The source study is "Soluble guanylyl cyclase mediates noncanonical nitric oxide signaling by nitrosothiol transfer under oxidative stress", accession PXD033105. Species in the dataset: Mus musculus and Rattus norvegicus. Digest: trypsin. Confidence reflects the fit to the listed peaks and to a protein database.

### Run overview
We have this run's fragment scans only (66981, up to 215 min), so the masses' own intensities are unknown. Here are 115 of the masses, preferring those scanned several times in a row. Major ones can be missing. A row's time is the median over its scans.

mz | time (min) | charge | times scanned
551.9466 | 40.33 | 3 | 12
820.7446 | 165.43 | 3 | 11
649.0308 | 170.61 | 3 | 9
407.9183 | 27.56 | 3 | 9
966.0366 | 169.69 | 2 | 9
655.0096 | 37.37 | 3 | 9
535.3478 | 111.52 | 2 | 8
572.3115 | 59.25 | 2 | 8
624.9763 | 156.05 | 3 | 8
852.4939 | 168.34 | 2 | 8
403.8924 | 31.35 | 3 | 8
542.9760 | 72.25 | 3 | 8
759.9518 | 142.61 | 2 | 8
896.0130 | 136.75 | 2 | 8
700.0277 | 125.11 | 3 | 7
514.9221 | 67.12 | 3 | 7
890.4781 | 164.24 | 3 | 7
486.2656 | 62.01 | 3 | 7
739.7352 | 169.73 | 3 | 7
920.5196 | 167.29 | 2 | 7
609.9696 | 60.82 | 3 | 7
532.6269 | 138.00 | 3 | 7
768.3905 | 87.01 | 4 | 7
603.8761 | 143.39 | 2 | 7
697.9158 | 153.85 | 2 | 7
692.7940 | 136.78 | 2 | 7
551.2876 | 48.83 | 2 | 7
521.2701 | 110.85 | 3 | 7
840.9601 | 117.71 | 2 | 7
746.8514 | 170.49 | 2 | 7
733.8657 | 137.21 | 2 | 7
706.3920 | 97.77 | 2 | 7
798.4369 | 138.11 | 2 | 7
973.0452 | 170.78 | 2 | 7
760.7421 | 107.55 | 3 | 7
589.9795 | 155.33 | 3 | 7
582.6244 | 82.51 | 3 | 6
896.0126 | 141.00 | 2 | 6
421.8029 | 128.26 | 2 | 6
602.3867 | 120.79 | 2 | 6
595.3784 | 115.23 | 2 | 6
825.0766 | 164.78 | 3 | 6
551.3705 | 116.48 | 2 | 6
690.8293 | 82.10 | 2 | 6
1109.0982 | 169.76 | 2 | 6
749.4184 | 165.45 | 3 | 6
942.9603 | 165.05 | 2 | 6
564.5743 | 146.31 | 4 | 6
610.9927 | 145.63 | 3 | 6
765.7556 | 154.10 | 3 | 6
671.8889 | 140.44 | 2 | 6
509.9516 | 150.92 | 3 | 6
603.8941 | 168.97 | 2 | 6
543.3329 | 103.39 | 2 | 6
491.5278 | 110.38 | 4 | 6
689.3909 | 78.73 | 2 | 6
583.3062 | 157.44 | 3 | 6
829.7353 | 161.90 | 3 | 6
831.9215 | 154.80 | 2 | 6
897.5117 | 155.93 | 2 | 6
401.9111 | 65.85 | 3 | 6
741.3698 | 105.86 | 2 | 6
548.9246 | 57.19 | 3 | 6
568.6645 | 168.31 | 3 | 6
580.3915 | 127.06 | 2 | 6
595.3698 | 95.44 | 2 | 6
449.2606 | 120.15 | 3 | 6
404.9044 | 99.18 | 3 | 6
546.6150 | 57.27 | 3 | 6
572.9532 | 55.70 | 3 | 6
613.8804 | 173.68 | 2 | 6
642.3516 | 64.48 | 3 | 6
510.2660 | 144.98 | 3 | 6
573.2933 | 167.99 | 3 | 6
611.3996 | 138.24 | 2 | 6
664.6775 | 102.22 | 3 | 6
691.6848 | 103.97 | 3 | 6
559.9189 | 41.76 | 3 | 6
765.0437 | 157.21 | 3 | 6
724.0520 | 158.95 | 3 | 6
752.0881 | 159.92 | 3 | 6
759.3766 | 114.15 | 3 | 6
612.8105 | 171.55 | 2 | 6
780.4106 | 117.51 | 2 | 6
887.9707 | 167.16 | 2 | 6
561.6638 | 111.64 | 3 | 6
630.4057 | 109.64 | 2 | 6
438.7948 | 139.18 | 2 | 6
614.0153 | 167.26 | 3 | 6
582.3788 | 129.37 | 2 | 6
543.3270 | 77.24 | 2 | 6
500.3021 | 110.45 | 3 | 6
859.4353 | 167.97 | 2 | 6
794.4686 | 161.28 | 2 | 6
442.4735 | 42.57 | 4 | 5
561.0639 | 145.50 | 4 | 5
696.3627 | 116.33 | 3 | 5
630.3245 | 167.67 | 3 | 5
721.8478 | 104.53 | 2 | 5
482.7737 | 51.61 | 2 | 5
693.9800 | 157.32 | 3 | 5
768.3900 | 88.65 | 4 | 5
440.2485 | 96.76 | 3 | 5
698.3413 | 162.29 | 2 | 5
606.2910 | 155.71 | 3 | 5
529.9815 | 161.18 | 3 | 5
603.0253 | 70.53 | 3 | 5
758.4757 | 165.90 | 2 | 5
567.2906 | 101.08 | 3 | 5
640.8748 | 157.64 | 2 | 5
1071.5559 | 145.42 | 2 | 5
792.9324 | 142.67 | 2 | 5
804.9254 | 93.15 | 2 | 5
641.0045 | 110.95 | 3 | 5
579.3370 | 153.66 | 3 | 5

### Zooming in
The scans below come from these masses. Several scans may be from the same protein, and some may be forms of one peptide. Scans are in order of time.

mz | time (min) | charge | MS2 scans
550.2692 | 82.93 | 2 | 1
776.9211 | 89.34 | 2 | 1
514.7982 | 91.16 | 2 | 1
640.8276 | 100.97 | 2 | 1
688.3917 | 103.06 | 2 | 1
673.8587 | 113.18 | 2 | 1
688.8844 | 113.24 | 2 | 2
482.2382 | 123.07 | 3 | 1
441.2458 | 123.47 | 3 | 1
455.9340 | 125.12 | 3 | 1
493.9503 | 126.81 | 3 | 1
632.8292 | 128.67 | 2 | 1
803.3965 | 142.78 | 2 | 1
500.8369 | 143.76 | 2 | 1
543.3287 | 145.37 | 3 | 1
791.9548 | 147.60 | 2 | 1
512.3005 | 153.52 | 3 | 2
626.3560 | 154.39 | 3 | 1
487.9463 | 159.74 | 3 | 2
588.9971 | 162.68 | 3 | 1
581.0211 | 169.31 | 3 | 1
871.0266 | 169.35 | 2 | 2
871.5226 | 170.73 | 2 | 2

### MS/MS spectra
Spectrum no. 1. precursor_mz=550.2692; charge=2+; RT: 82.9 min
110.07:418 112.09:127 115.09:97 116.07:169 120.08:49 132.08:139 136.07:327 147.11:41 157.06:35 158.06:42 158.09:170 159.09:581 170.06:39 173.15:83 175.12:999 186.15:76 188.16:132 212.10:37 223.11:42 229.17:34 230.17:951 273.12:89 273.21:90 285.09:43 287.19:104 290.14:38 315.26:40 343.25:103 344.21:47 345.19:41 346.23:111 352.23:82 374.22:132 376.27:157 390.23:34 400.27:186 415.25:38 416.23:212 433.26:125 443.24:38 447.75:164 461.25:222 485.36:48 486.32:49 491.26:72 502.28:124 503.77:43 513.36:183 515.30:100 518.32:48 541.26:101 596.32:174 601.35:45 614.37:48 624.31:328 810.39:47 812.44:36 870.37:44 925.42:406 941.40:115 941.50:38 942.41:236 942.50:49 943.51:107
Peak annotations: 112.09: imm. R-NH3, 136.07: imm. Y, 158.09: y1-NH3, 159.09: imm. W, 175.12: y1, 230.17: intact tag, 273.12: y2-NH3, 287.19: b1, 290.14: y2, 346.23: a2, 374.22: b2, 433.26: a3, 443.24: b3-H2O, 461.25: b3, 541.26: parent-H2O²⁺, 596.32: a4, 624.31: b4, 810.39: b5, 925.42: b6
Leading candidate: (tmt)-GSSYWDR 0.98

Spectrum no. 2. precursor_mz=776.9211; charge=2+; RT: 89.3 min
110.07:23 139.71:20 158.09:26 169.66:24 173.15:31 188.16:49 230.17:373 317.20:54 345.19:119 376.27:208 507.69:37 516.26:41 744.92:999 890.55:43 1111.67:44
Peak annotations: 230.17: intact tag, 317.20: a1, 345.19: b1, 376.27: y1, 516.26: b4, 744.92: parent-CH4SO²⁺, 890.55: y6
Leading candidate: (tmt)-DGGGM(ox)NSITVK(tmt) 0.90

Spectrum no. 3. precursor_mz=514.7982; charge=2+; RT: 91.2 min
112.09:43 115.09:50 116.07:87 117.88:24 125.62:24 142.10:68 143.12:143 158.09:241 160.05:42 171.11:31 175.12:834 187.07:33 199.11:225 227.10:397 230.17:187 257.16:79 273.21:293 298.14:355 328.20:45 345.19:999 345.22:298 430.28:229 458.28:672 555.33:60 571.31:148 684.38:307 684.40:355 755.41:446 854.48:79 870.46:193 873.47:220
Peak annotations: 112.09: imm. R-NH3, 143.12: int(AV-CO), 158.09: y1-NH3, 171.11: int(AV), 175.12: y1, 199.11: int(PE-CO), 227.10: int(PE), 230.17: intact tag, 257.16: y2-NH3, 298.14: int(PEA), 328.20: y3-NH3, 345.19: b1, 345.22: y3, 430.28: a2, 458.28: b2, 555.33: b3, 571.31: y5, 684.38: b4, 684.40: y6, 755.41: b5, 854.48: b6
Leading candidate: (tmt)-DLPEAVR 0.99

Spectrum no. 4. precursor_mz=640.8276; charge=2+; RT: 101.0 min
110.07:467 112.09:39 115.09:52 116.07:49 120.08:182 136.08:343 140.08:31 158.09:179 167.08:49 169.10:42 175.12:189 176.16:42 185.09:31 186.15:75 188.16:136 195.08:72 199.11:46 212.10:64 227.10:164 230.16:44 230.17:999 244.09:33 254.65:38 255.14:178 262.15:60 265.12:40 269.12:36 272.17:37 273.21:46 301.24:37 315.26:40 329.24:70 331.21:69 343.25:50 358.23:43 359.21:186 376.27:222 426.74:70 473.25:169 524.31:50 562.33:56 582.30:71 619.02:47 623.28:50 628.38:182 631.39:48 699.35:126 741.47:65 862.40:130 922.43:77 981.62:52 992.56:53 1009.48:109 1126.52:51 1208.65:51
Peak annotations: 112.09: imm. R-NH3, 120.08: imm. F, 136.08: imm. Y, 158.09: y1-NH3, 175.12: y1, 230.17: intact tag, 255.14: y2-NH3, 272.17: y2, 331.21: a1, 359.21: b1, 473.25: b2, 582.30: y4, 699.35: b4, 862.40: b5, 922.43: y7, 1009.48: b6
Leading candidate: (tmt)-ENPEYFPR 0.90

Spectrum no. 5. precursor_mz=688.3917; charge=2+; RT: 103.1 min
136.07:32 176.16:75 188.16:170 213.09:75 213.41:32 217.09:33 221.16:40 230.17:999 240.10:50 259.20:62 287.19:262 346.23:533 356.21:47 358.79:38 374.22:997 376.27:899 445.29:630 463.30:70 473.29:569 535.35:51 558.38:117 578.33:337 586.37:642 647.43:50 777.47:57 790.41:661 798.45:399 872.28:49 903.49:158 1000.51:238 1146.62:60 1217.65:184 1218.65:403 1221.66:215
Peak annotations: 213.09: int(PD), 230.17: intact tag, 259.20: a1, 287.19: b1, 346.23: a2, 356.21: b2-H2O, 374.22: b2, 376.27: y1, 445.29: a3, 473.29: b3, 558.38: a4, 578.33: y3, 586.37: b4, 790.41: y5, 798.45: b6, 903.49: y6, 1000.51: b8
Leading candidate: (tmt)-GSVLPDSDK(tmt) 0.99

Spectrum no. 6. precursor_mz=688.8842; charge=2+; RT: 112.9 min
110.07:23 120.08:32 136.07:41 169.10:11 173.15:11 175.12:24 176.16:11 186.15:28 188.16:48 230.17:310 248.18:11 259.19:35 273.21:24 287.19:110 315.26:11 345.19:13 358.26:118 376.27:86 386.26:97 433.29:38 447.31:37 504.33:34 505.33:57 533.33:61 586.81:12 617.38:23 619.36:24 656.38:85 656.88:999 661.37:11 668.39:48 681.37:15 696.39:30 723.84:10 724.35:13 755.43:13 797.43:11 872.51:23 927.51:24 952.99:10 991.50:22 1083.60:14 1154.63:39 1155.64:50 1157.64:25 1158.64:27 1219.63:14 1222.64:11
Peak annotations: 120.08: imm. F, 136.07: imm. Y, 230.17: intact tag, 259.19: a1, 287.19: b1, 358.26: a2, 376.27: y1, 386.26: b2, 447.31: y2, 505.33: a3, 533.33: b3, 617.38: y4-CH4SO, 656.88: parent-CH4SO²⁺, 668.39: a4, 681.37: y4, 696.39: b4, 927.51: y6-CH4SO, 991.50: y6
Leading candidate: (tmt)-GVFYSM(ox)AK(tmt) 0.99

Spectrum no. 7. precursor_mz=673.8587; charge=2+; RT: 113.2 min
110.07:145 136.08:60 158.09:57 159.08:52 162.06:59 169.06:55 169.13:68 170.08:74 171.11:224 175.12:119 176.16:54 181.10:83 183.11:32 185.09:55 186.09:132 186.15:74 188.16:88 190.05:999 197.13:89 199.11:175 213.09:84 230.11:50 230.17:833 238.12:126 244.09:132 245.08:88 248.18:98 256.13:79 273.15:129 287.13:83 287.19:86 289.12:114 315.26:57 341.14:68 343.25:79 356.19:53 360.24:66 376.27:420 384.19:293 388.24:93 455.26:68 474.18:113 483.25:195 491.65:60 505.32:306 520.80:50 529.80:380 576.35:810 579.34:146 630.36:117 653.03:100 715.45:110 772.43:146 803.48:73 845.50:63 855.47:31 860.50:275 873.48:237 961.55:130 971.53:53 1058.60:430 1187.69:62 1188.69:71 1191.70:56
Peak annotations: 158.09: int(GQ-CO), 159.08: int(TG), 162.06: a1, 169.13: int(VP-CO), 171.11: int(VA), 181.10: int(PT-H2O), 186.09: int(GQ), 190.05: b1, 197.13: int(VP), 199.11: int(PT), 230.17: intact tag, 238.12: int(PTG-H2O), 256.13: int(PTG), 287.13: int(TGQ), 289.12: b2, 356.19: int(GQVA), 376.27: y1, 384.19: int(PTGQ), 483.25: int(PTGQV), 505.32: y2, 520.80: y8-H2O²⁺, 529.80: y8²⁺, 576.35: y3, 579.34: y9²⁺, 803.48: y5, 860.50: y6, 961.55: y7, 1058.60: y8
Leading candidate: (ac)-M(ox)VPTGQVAEK(tmt) 0.99

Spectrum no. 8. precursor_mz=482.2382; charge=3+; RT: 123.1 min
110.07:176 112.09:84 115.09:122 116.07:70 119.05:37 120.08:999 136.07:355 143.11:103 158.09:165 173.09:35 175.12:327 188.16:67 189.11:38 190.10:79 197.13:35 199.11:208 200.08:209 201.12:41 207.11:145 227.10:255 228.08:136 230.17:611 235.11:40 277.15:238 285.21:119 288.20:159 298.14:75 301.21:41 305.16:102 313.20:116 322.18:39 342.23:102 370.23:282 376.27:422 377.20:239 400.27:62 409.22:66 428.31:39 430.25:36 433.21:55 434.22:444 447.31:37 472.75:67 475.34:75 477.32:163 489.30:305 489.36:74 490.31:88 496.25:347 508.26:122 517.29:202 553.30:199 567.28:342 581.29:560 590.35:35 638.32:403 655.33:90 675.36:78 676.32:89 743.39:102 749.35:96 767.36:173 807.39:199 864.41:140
Peak annotations: 112.09: imm. R-NH3, 120.08: imm. F, 158.09: y1-NH3, 175.12: y1, 199.11: int(PE-CO), 207.11: int(SF-CO), 227.10: int(PE), 230.17: intact tag, 235.11: int(SF), 298.14: int(PEA), 305.16: y2-NH3, 322.18: y2, 370.23: b2-CH4SO, 377.20: b1, 409.22: y3, 434.22: b2, 496.25: y4, 517.29: b3-CH4SO, 553.30: a3, 567.28: y5, 581.29: b3, 638.32: y6, 743.39: b5-CH4SO, 749.35: y7-H2O, 767.36: y7, 807.39: b5, 864.41: y8
Leading candidate: (tmt)-M(ox)GFPEAASSFR 0.99

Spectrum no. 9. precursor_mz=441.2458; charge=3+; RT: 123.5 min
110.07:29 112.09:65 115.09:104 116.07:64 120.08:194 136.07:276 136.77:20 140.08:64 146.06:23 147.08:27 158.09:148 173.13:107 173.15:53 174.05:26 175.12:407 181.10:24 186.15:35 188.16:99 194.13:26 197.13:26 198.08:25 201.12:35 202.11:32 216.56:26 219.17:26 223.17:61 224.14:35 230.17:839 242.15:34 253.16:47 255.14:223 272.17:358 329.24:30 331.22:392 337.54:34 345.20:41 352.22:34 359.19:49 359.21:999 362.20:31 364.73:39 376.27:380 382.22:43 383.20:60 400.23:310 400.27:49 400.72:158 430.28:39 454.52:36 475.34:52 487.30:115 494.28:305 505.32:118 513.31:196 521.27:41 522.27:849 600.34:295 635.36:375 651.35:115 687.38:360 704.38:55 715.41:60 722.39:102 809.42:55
Peak annotations: 112.09: imm. R-NH3, 136.07: imm. Y, 158.09: y1-NH3, 173.13: int(LS-CO), 175.12: y1, 201.12: int(LS), 230.17: intact tag, 242.15: int(LQ), 255.14: y2-NH3, 272.17: y2, 331.22: a1, 359.21: b1, 382.22: y3-H2O, 383.20: y3-NH3, 400.23: y3, 494.28: a2, 513.31: y4, 522.27: b2, 600.34: y5, 635.36: b3, 687.38: y6, 704.38: b4-H2O, 722.39: b4, 809.42: b5
Leading candidate: (tmt)-EYLSSLQPR 0.99

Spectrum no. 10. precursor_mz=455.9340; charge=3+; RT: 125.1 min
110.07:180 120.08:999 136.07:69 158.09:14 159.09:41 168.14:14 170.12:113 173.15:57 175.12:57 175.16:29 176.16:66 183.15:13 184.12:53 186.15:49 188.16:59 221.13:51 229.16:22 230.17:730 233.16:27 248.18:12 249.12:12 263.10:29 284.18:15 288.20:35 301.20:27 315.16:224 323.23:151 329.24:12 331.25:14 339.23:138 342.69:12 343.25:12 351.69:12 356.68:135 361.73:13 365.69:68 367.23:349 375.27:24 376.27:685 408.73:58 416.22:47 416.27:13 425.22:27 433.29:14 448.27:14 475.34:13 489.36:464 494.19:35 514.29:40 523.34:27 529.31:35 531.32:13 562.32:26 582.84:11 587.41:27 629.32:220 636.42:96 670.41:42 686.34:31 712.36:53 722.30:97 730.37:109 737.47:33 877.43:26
Peak annotations: 110.07: imm. H, 120.08: imm. F, 184.12: b1²⁺, 221.13: int(TF-CO), 230.17: intact tag, 249.12: int(TF), 263.10: int(FD), 315.16: b3²⁺, 339.23: a1, 356.68: b4-H2O²⁺, 365.69: b4²⁺, 367.23: b1, 376.27: y1, 489.36: y2, 514.29: b2, 629.32: b3, 636.42: y3, 712.36: b4-H2O, 730.37: b4, 737.47: y4, 877.43: b5
Leading candidate: (tmt)-HFDTFLK(tmt) 0.99

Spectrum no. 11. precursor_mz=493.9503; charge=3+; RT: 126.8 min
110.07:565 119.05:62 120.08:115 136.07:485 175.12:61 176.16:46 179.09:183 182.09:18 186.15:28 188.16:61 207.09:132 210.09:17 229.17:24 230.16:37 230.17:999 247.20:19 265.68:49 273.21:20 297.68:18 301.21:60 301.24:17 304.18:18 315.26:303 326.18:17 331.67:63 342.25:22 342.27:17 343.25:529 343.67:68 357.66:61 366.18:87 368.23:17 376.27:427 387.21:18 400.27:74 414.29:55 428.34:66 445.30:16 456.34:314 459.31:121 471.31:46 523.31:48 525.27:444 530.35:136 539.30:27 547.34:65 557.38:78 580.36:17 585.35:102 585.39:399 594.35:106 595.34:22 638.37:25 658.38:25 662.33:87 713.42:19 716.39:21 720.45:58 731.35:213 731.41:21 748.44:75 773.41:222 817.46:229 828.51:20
Peak annotations: 230.17: intact tag, 265.68: y3-CH4SO²⁺, 297.68: y3²⁺, 315.26: a1, 343.25: b1, 376.27: y1, 414.29: b2, 459.31: y2-CH4SO, 471.31: b3, 523.31: y2, 525.27: y8-NH3²⁺, 530.35: y3-CH4SO, 585.35: b4, 594.35: y3, 716.39: b5, 773.41: b6
Leading candidate: (tmt)-IAGNMGLAM(ox)K(tmt) 0.99

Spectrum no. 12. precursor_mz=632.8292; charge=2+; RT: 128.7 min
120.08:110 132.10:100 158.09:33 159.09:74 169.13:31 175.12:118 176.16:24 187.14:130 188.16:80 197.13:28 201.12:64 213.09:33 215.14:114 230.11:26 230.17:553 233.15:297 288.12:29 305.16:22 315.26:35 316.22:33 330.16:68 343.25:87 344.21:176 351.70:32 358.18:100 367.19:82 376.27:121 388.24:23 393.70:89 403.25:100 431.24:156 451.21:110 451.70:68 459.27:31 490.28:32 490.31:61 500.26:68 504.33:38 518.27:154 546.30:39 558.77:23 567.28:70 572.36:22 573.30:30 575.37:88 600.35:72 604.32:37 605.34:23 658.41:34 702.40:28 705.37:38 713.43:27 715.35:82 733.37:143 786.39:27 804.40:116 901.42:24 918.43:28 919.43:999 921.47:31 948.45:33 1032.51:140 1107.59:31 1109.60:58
Peak annotations: 132.10: y1, 215.14: y2-H2O, 230.17: intact tag, 233.15: y2, 288.12: int(TAD), 316.22: a1, 330.16: int(DIT), 344.21: b1, 403.25: a2, 431.24: b2, 490.28: a3, 500.26: b3-H2O, 518.27: b3, 705.37: a5, 715.35: b5-H2O, 733.37: b5, 786.39: b6-H2O, 804.40: b6, 901.42: b7-H2O, 919.43: b7, 1032.51: b8
Leading candidate: (tmt)-NSSNTADITI 0.99

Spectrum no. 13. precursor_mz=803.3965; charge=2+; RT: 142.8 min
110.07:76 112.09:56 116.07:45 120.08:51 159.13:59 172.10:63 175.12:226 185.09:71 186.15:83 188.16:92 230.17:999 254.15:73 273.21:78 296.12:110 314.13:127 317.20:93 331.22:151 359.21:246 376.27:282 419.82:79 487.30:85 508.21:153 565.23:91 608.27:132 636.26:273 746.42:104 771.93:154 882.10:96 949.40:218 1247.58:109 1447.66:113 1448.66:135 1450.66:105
Peak annotations: 112.09: imm. R-NH3, 175.12: y1, 230.17: intact tag, 296.12: int(PSE-H2O), 314.13: int(PSE), 331.22: a1, 359.21: b1, 508.21: b2, 565.23: b3, 608.27: a4, 636.26: b4, 949.40: b7, 1247.58: y11
Leading candidate: (tmt)-EC(mmts)GAPSELLQQR 0.99

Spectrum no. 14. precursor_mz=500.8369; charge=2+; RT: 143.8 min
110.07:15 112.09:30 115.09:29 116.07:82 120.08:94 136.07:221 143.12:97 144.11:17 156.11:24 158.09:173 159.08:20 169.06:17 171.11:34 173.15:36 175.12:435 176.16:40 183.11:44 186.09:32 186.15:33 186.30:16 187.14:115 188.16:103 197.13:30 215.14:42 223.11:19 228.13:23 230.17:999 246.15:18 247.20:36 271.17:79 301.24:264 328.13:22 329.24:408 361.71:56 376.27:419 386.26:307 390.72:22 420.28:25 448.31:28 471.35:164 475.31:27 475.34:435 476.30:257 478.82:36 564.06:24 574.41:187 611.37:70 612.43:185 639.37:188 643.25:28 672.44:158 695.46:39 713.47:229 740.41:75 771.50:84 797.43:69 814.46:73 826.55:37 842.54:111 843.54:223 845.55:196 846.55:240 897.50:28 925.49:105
Peak annotations: 112.09: imm. R-NH3, 158.09: y1-NH3, 175.12: y1, 230.17: intact tag, 271.17: y2-NH3, 301.24: a1, 329.24: b1, 386.26: b2, 471.35: a3, 612.43: b4, 672.44: y6, 695.46: b5-H2O, 713.47: b5, 826.55: b6
Leading candidate: (tmt)-VGILTLR 0.90

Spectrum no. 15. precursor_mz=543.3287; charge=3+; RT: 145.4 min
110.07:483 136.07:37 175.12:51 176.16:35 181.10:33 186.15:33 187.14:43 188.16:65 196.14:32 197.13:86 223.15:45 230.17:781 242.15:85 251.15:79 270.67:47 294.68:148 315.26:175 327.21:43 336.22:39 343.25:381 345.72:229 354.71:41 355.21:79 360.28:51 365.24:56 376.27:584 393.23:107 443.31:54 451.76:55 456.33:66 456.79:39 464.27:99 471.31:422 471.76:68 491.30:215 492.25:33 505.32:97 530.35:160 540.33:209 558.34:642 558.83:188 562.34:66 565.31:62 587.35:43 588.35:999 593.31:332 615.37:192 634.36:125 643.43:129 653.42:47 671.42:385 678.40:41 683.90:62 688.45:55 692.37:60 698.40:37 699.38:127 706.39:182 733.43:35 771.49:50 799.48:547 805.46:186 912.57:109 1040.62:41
Peak annotations: 230.17: intact tag, 242.15: int(LQ), 294.68: y3²⁺, 315.26: a1, 343.25: b1, 376.27: y1, 443.31: a2, 471.31: b2, 491.30: y2, 530.35: a3, 540.33: b3-H2O, 558.34: b3, 588.35: y3, 634.36: y9-H2O²⁺, 643.43: a4, 653.42: b4-H2O, 671.42: b4, 698.40: y4-H2O, 699.38: y4-NH3, 771.49: a5, 799.48: b5, 912.57: b6, 1040.62: b7
Leading candidate: (tmt)-LQSLQLQPDK(tmt) 0.99

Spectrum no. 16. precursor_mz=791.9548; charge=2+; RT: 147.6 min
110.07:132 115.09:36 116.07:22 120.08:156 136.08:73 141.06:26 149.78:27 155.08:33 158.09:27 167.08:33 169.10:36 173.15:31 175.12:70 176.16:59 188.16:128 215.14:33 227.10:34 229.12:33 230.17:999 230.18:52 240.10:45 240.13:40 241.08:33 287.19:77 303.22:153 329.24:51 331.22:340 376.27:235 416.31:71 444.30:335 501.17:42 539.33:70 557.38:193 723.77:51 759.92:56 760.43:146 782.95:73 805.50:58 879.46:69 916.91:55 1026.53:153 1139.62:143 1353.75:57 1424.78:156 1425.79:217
Peak annotations: 120.08: imm. F, 230.17: intact tag, 303.22: a1, 331.22: b1, 376.27: y1, 416.31: a2, 444.30: b2, 557.38: b3, 782.95: parent-H2O²⁺, 805.50: b5, 879.46: y6, 1026.53: y7, 1139.62: y8
Leading candidate: (tmt)-TLLFTSEGEK(tmt) 0.99

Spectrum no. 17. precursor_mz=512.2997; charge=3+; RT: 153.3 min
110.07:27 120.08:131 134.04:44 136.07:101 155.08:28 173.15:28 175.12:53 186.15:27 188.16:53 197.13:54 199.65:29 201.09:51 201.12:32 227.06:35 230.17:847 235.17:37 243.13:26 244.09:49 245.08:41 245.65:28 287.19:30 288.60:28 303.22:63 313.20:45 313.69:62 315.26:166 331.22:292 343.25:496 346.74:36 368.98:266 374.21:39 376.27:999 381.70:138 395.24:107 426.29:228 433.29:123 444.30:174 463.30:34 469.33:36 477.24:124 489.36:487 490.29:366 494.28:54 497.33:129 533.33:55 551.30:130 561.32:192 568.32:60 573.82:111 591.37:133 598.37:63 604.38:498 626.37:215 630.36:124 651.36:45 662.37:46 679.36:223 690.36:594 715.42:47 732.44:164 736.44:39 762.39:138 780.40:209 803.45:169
Peak annotations: 201.09: int(AE), 230.17: intact tag, 243.13: int(EI), 244.09: int(QD), 315.26: a1, 343.25: b1, 376.27: y1, 426.29: b2-CH4SO, 489.36: y2, 490.29: b2, 497.33: b3-CH4SO, 533.33: a3, 561.32: b3, 604.38: y3, 626.37: b4-CH4SO, 662.37: a4, 690.36: b4, 715.42: y4-NH3, 732.44: y4, 803.45: b5
Leading candidate: (tmt)-LM(ox)AEIQDLK(tmt) 0.99

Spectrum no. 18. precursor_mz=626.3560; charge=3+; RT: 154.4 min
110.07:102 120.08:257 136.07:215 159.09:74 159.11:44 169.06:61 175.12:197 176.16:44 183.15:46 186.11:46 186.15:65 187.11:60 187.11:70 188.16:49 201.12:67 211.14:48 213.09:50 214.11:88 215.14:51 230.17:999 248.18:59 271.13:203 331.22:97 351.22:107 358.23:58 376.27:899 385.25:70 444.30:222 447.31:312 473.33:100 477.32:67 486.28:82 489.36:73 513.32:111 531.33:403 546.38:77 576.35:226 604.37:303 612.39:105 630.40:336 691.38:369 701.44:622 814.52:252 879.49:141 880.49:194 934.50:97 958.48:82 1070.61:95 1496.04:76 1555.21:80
Peak annotations: 159.11: int(SV-CO), 187.11: int(SV), 201.12: int(LS), 230.17: intact tag, 331.22: b1, 376.27: y1, 444.30: b2, 447.31: y2, 513.32: b3-H2O, 531.33: b3, 576.35: y3, 612.39: b4-H2O, 630.40: b4, 691.38: y4, 701.44: b5, 814.52: b6, 934.50: y7
Leading candidate: (tmt)-TLSVAIEGSVDEAK(tmt) 0.99

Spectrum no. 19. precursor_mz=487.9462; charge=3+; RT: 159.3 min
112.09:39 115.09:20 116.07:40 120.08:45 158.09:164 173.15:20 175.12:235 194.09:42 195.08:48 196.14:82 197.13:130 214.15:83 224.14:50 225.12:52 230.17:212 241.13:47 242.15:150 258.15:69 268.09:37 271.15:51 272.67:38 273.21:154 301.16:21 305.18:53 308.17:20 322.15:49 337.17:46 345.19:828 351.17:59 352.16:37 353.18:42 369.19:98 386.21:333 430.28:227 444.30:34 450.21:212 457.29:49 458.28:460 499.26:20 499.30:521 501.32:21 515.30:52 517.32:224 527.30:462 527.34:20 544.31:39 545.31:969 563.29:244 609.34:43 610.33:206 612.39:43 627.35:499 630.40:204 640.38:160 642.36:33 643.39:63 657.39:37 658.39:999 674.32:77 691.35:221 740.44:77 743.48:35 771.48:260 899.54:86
Peak annotations: 112.09: imm. R-NH3, 158.09: y1-NH3, 175.12: y1, 214.15: int(LQ-CO), 230.17: intact tag, 242.15: int(LQ), 258.15: y2-CH4SO, 322.15: y2, 345.19: b1, 386.21: y3-CH4SO, 430.28: a2, 450.21: y3, 458.28: b2, 499.30: y4-CH4SO, 517.32: a3, 527.30: b3-H2O, 545.31: b3, 563.29: y4, 627.35: y5-CH4SO, 630.40: a4, 640.38: b4-H2O, 658.39: b4, 674.32: y5-NH3, 691.35: y5, 740.44: y6-CH4SO, 743.48: a5, 771.48: b5, 899.54: b6
Leading candidate: (tmt)-DLSLLQIQM(ox)R 0.99

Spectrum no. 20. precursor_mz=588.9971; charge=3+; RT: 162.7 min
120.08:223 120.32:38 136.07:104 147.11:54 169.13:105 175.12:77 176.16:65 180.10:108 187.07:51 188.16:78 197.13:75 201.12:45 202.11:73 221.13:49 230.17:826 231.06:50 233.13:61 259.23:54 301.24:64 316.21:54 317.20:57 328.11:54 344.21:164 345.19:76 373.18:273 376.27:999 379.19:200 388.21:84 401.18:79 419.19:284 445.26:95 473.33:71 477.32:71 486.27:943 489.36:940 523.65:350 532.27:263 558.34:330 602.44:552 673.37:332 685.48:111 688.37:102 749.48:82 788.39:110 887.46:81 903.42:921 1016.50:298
Peak annotations: 230.17: intact tag, 317.20: a1, 345.19: b1, 376.27: y1, 489.36: y2, 602.44: y3, 685.48: y4-CH4SO, 749.48: y4, 788.39: b5, 903.42: b6, 1016.50: b7
Leading candidate: (tmt)-DTLDNDIM(ox)LIK(tmt) 0.98

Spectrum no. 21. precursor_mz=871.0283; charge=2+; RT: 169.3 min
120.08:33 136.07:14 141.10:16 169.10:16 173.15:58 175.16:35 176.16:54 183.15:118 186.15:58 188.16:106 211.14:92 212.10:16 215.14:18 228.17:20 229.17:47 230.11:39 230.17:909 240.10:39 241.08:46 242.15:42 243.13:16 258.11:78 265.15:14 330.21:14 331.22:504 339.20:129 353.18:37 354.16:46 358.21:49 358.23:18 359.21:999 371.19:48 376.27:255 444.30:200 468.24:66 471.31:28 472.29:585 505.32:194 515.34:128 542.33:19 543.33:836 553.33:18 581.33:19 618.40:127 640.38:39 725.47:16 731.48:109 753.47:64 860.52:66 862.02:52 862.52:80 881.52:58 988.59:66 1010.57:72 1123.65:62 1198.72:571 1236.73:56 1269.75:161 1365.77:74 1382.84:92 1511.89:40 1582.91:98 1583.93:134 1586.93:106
Peak annotations: 141.10: int(AP-CO), 169.10: int(AP), 183.15: int(PL-CO), 211.14: int(PL), 215.14: int(EL-CO), 230.11: int(QE-CO), 230.17: intact tag, 240.10: int(QE-H2O), 242.15: int(LQ), 243.13: int(EL), 258.11: int(QE), 331.22: a1, 339.20: int(PLQ), 353.18: int(LQE-H2O), 359.21: b1, 371.19: int(LQE), 376.27: y1, 444.30: a2, 468.24: int(PLQE), 472.29: b2, 505.32: y2, 515.34: a3, 542.33: y7-H2O²⁺, 543.33: b3, 581.33: int(PLQEL), 618.40: y3, 640.38: b4, 725.47: a5, 731.48: y4, 753.47: b5, 860.52: y5, 862.02: parent-H2O²⁺, 862.52: parent-NH3²⁺, 881.52: b6, 988.59: y6, 1010.57: b7, 1123.65: b8, 1198.72: y8, 1236.73: b9, 1269.75: y9, 1365.77: b10, 1382.84: y10
Leading candidate: (tmt)-ELAPLQELIEK(tmt) 0.99

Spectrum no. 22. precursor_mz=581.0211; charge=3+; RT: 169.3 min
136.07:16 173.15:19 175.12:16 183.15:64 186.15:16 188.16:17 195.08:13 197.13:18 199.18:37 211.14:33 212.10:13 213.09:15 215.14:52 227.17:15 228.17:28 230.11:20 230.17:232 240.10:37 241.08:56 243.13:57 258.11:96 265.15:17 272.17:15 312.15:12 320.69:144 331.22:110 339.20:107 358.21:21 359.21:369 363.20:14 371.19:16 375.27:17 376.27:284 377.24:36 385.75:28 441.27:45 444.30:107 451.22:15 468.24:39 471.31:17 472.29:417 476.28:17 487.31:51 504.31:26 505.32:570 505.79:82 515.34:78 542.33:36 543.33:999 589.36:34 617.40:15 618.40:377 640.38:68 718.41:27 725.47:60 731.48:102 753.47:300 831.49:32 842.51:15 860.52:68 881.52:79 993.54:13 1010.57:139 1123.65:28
Same neutral mass as scan 21, at another charge and at about the same time. Shared peaks include scan 21's b6, b7, b8, y1, y2, y3, y4 and y5.
Peak annotations: 183.15: int(PL-CO), 199.18: int(LI-CO), 211.14: int(PL), 215.14: int(EL-CO), 227.17: int(LI), 230.11: int(QE-CO), 230.17: intact tag, 240.10: int(QE-H2O), 243.13: int(EL), 258.11: int(QE), 331.22: a1, 339.20: int(PLQ), 359.21: b1, 371.19: int(LQE), 376.27: y1, 444.30: a2, 468.24: int(PLQE), 472.29: b2, 487.31: y2-H2O, 505.32: y2, 515.34: a3, 542.33: y7-H2O²⁺, 543.33: b3, 618.40: y3, 640.38: b4, 725.47: a5, 731.48: y4, 753.47: b5, 842.51: y5-H2O, 860.52: y5, 881.52: b6, 993.54: b7-NH3, 1010.57: b7, 1123.65: b8
Leading candidate: (tmt)-ELAPLQELIEK(tmt) 0.99

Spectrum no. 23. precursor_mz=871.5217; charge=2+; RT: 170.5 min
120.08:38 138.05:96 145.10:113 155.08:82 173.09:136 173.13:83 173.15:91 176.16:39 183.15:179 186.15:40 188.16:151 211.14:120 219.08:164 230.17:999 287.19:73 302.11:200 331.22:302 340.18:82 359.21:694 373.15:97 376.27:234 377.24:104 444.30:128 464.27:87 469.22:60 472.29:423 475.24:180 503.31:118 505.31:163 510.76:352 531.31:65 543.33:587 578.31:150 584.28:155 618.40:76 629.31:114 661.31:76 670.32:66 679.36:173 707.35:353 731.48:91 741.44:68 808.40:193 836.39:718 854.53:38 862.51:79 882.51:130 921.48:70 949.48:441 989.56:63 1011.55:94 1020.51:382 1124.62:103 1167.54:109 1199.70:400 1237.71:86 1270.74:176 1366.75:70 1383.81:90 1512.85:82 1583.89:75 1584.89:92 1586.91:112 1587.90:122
Against scan 21, this peptide measures about 0.99 Da heavier. Recurring here: that scan's b1, b2, b3, y1, y2, y3 and y4. Shifted by that mass: that scan's b6 to 882.51, b7 to 1011.55, b8 to 1124.62, b9 to 1237.71, b10 to 1366.75.
Peak annotations: 230.17: intact tag, 331.22: a1, 340.18: int(PLQ(deam)), 359.21: b1, 376.27: y1, 444.30: a2, 469.22: int(PLQ(deam)E), 472.29: b2, 505.31: y2, 543.33: b3, 618.40: y3, 731.48: y4, 862.51: parent-H2O²⁺, 882.51: b6, 989.56: y6, 1011.55: b7, 1124.62: b8, 1199.70: y8, 1237.71: b9, 1270.74: y9, 1366.75: b10, 1383.81: y10
Leading candidate: (tmt)-ELAPLQ(deam)ELIEK(tmt) 0.99

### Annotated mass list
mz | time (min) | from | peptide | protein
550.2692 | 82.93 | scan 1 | (tmt)-GSSYWDR | Mief1
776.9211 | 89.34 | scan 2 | (tmt)-DGGGM(ox)NSITVK(tmt) | Abcc1
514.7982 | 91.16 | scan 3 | (tmt)-DLPEAVR | Naa15
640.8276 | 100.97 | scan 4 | (tmt)-ENPEYFPR | Mief1
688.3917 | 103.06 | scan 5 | (tmt)-GSVLPDSDK(tmt) | Scp2
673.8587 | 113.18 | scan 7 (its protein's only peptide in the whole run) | (ac)-M(ox)VPTGQVAEK(tmt) | Slc19a1 (rests on one peptide)
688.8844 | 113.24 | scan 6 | (tmt)-GVFYSM(ox)AK(tmt) | Abcc1
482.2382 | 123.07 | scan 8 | (tmt)-M(ox)GFPEAASSFR | Scp2
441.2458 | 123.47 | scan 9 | (tmt)-EYLSSLQPR | Thoc5
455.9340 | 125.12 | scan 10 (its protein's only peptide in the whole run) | (tmt)-HFDTFLK(tmt) | Tpmt (rests on one peptide)
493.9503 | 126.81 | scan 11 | (tmt)-IAGNMGLAM(ox)K(tmt) | Scp2
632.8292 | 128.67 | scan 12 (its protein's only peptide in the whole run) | (tmt)-NSSNTADITI | Tmem30a (rests on one peptide)
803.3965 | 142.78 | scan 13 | (tmt)-EC(mmts)GAPSELLQQR | Abcc1
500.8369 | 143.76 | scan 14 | (tmt)-VGILTLR | Thoc5
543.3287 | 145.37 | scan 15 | (tmt)-LQSLQLQPDK(tmt) | Scp2
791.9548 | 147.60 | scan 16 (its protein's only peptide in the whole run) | (tmt)-TLLFTSEGEK(tmt) | Ca5b (rests on one peptide)
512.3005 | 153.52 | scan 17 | (tmt)-LM(ox)AEIQDLK(tmt) | Thoc5
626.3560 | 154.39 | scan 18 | (tmt)-TLSVAIEGSVDEAK(tmt) | Thoc5
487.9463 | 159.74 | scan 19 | (tmt)-DLSLLQIQM(ox)R | Naa15 (or a close relative)
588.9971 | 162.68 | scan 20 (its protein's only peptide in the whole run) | (tmt)-DTLDNDIM(ox)LIK(tmt) | Try4 (rests on one peptide)
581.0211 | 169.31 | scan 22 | (tmt)-ELAPLQELIEK(tmt) | Mob1a (or a close relative)
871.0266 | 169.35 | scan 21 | (tmt)-ELAPLQELIEK(tmt) | Mob1a (or a close relative)
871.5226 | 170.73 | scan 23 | (tmt)-ELAPLQ(deam)ELIEK(tmt) | Mob1a (or a close relative)

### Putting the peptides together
- Scans 1 and 4: 2 peptides of Mitochondrial dynamics protein MID51 (Mief1, Q5XIS8, Rattus norvegicus). These scans cover residues 236-250 of its 463 residues.
- Scans 2, 6 and 13: 3 peptides of Multidrug resistance-associated protein 1 (Abcc1, Q8CG09, Rattus norvegicus). These scans cover residues 638-648 and 1508-1527 of its 1532 residues.
- Scans 3 and 19: 2 peptides of N(alpha)-acetyltransferase 15, NatA auxiliary subunit (Naa15, D3ZD89, Rattus norvegicus). These scans cover residues 119-128 and 724-730 of its 865 residues. 1 of the peptides could also come from a close relative.
- Scans 5, 8, 11 and 15: 4 peptides of Sterol carrier protein 2 (Scp2, P11915, Rattus norvegicus). These scans cover residues 405-415, 483-491 and 525-544 of its 547 residues.
- Scans 9, 14, 17 and 18: 4 peptides of THO complex subunit 5 homolog (Thoc5, Q68FX7, Rattus norvegicus). These scans cover residues 65-73, 224-232, 285-298 and 424-430 of its 682 residues.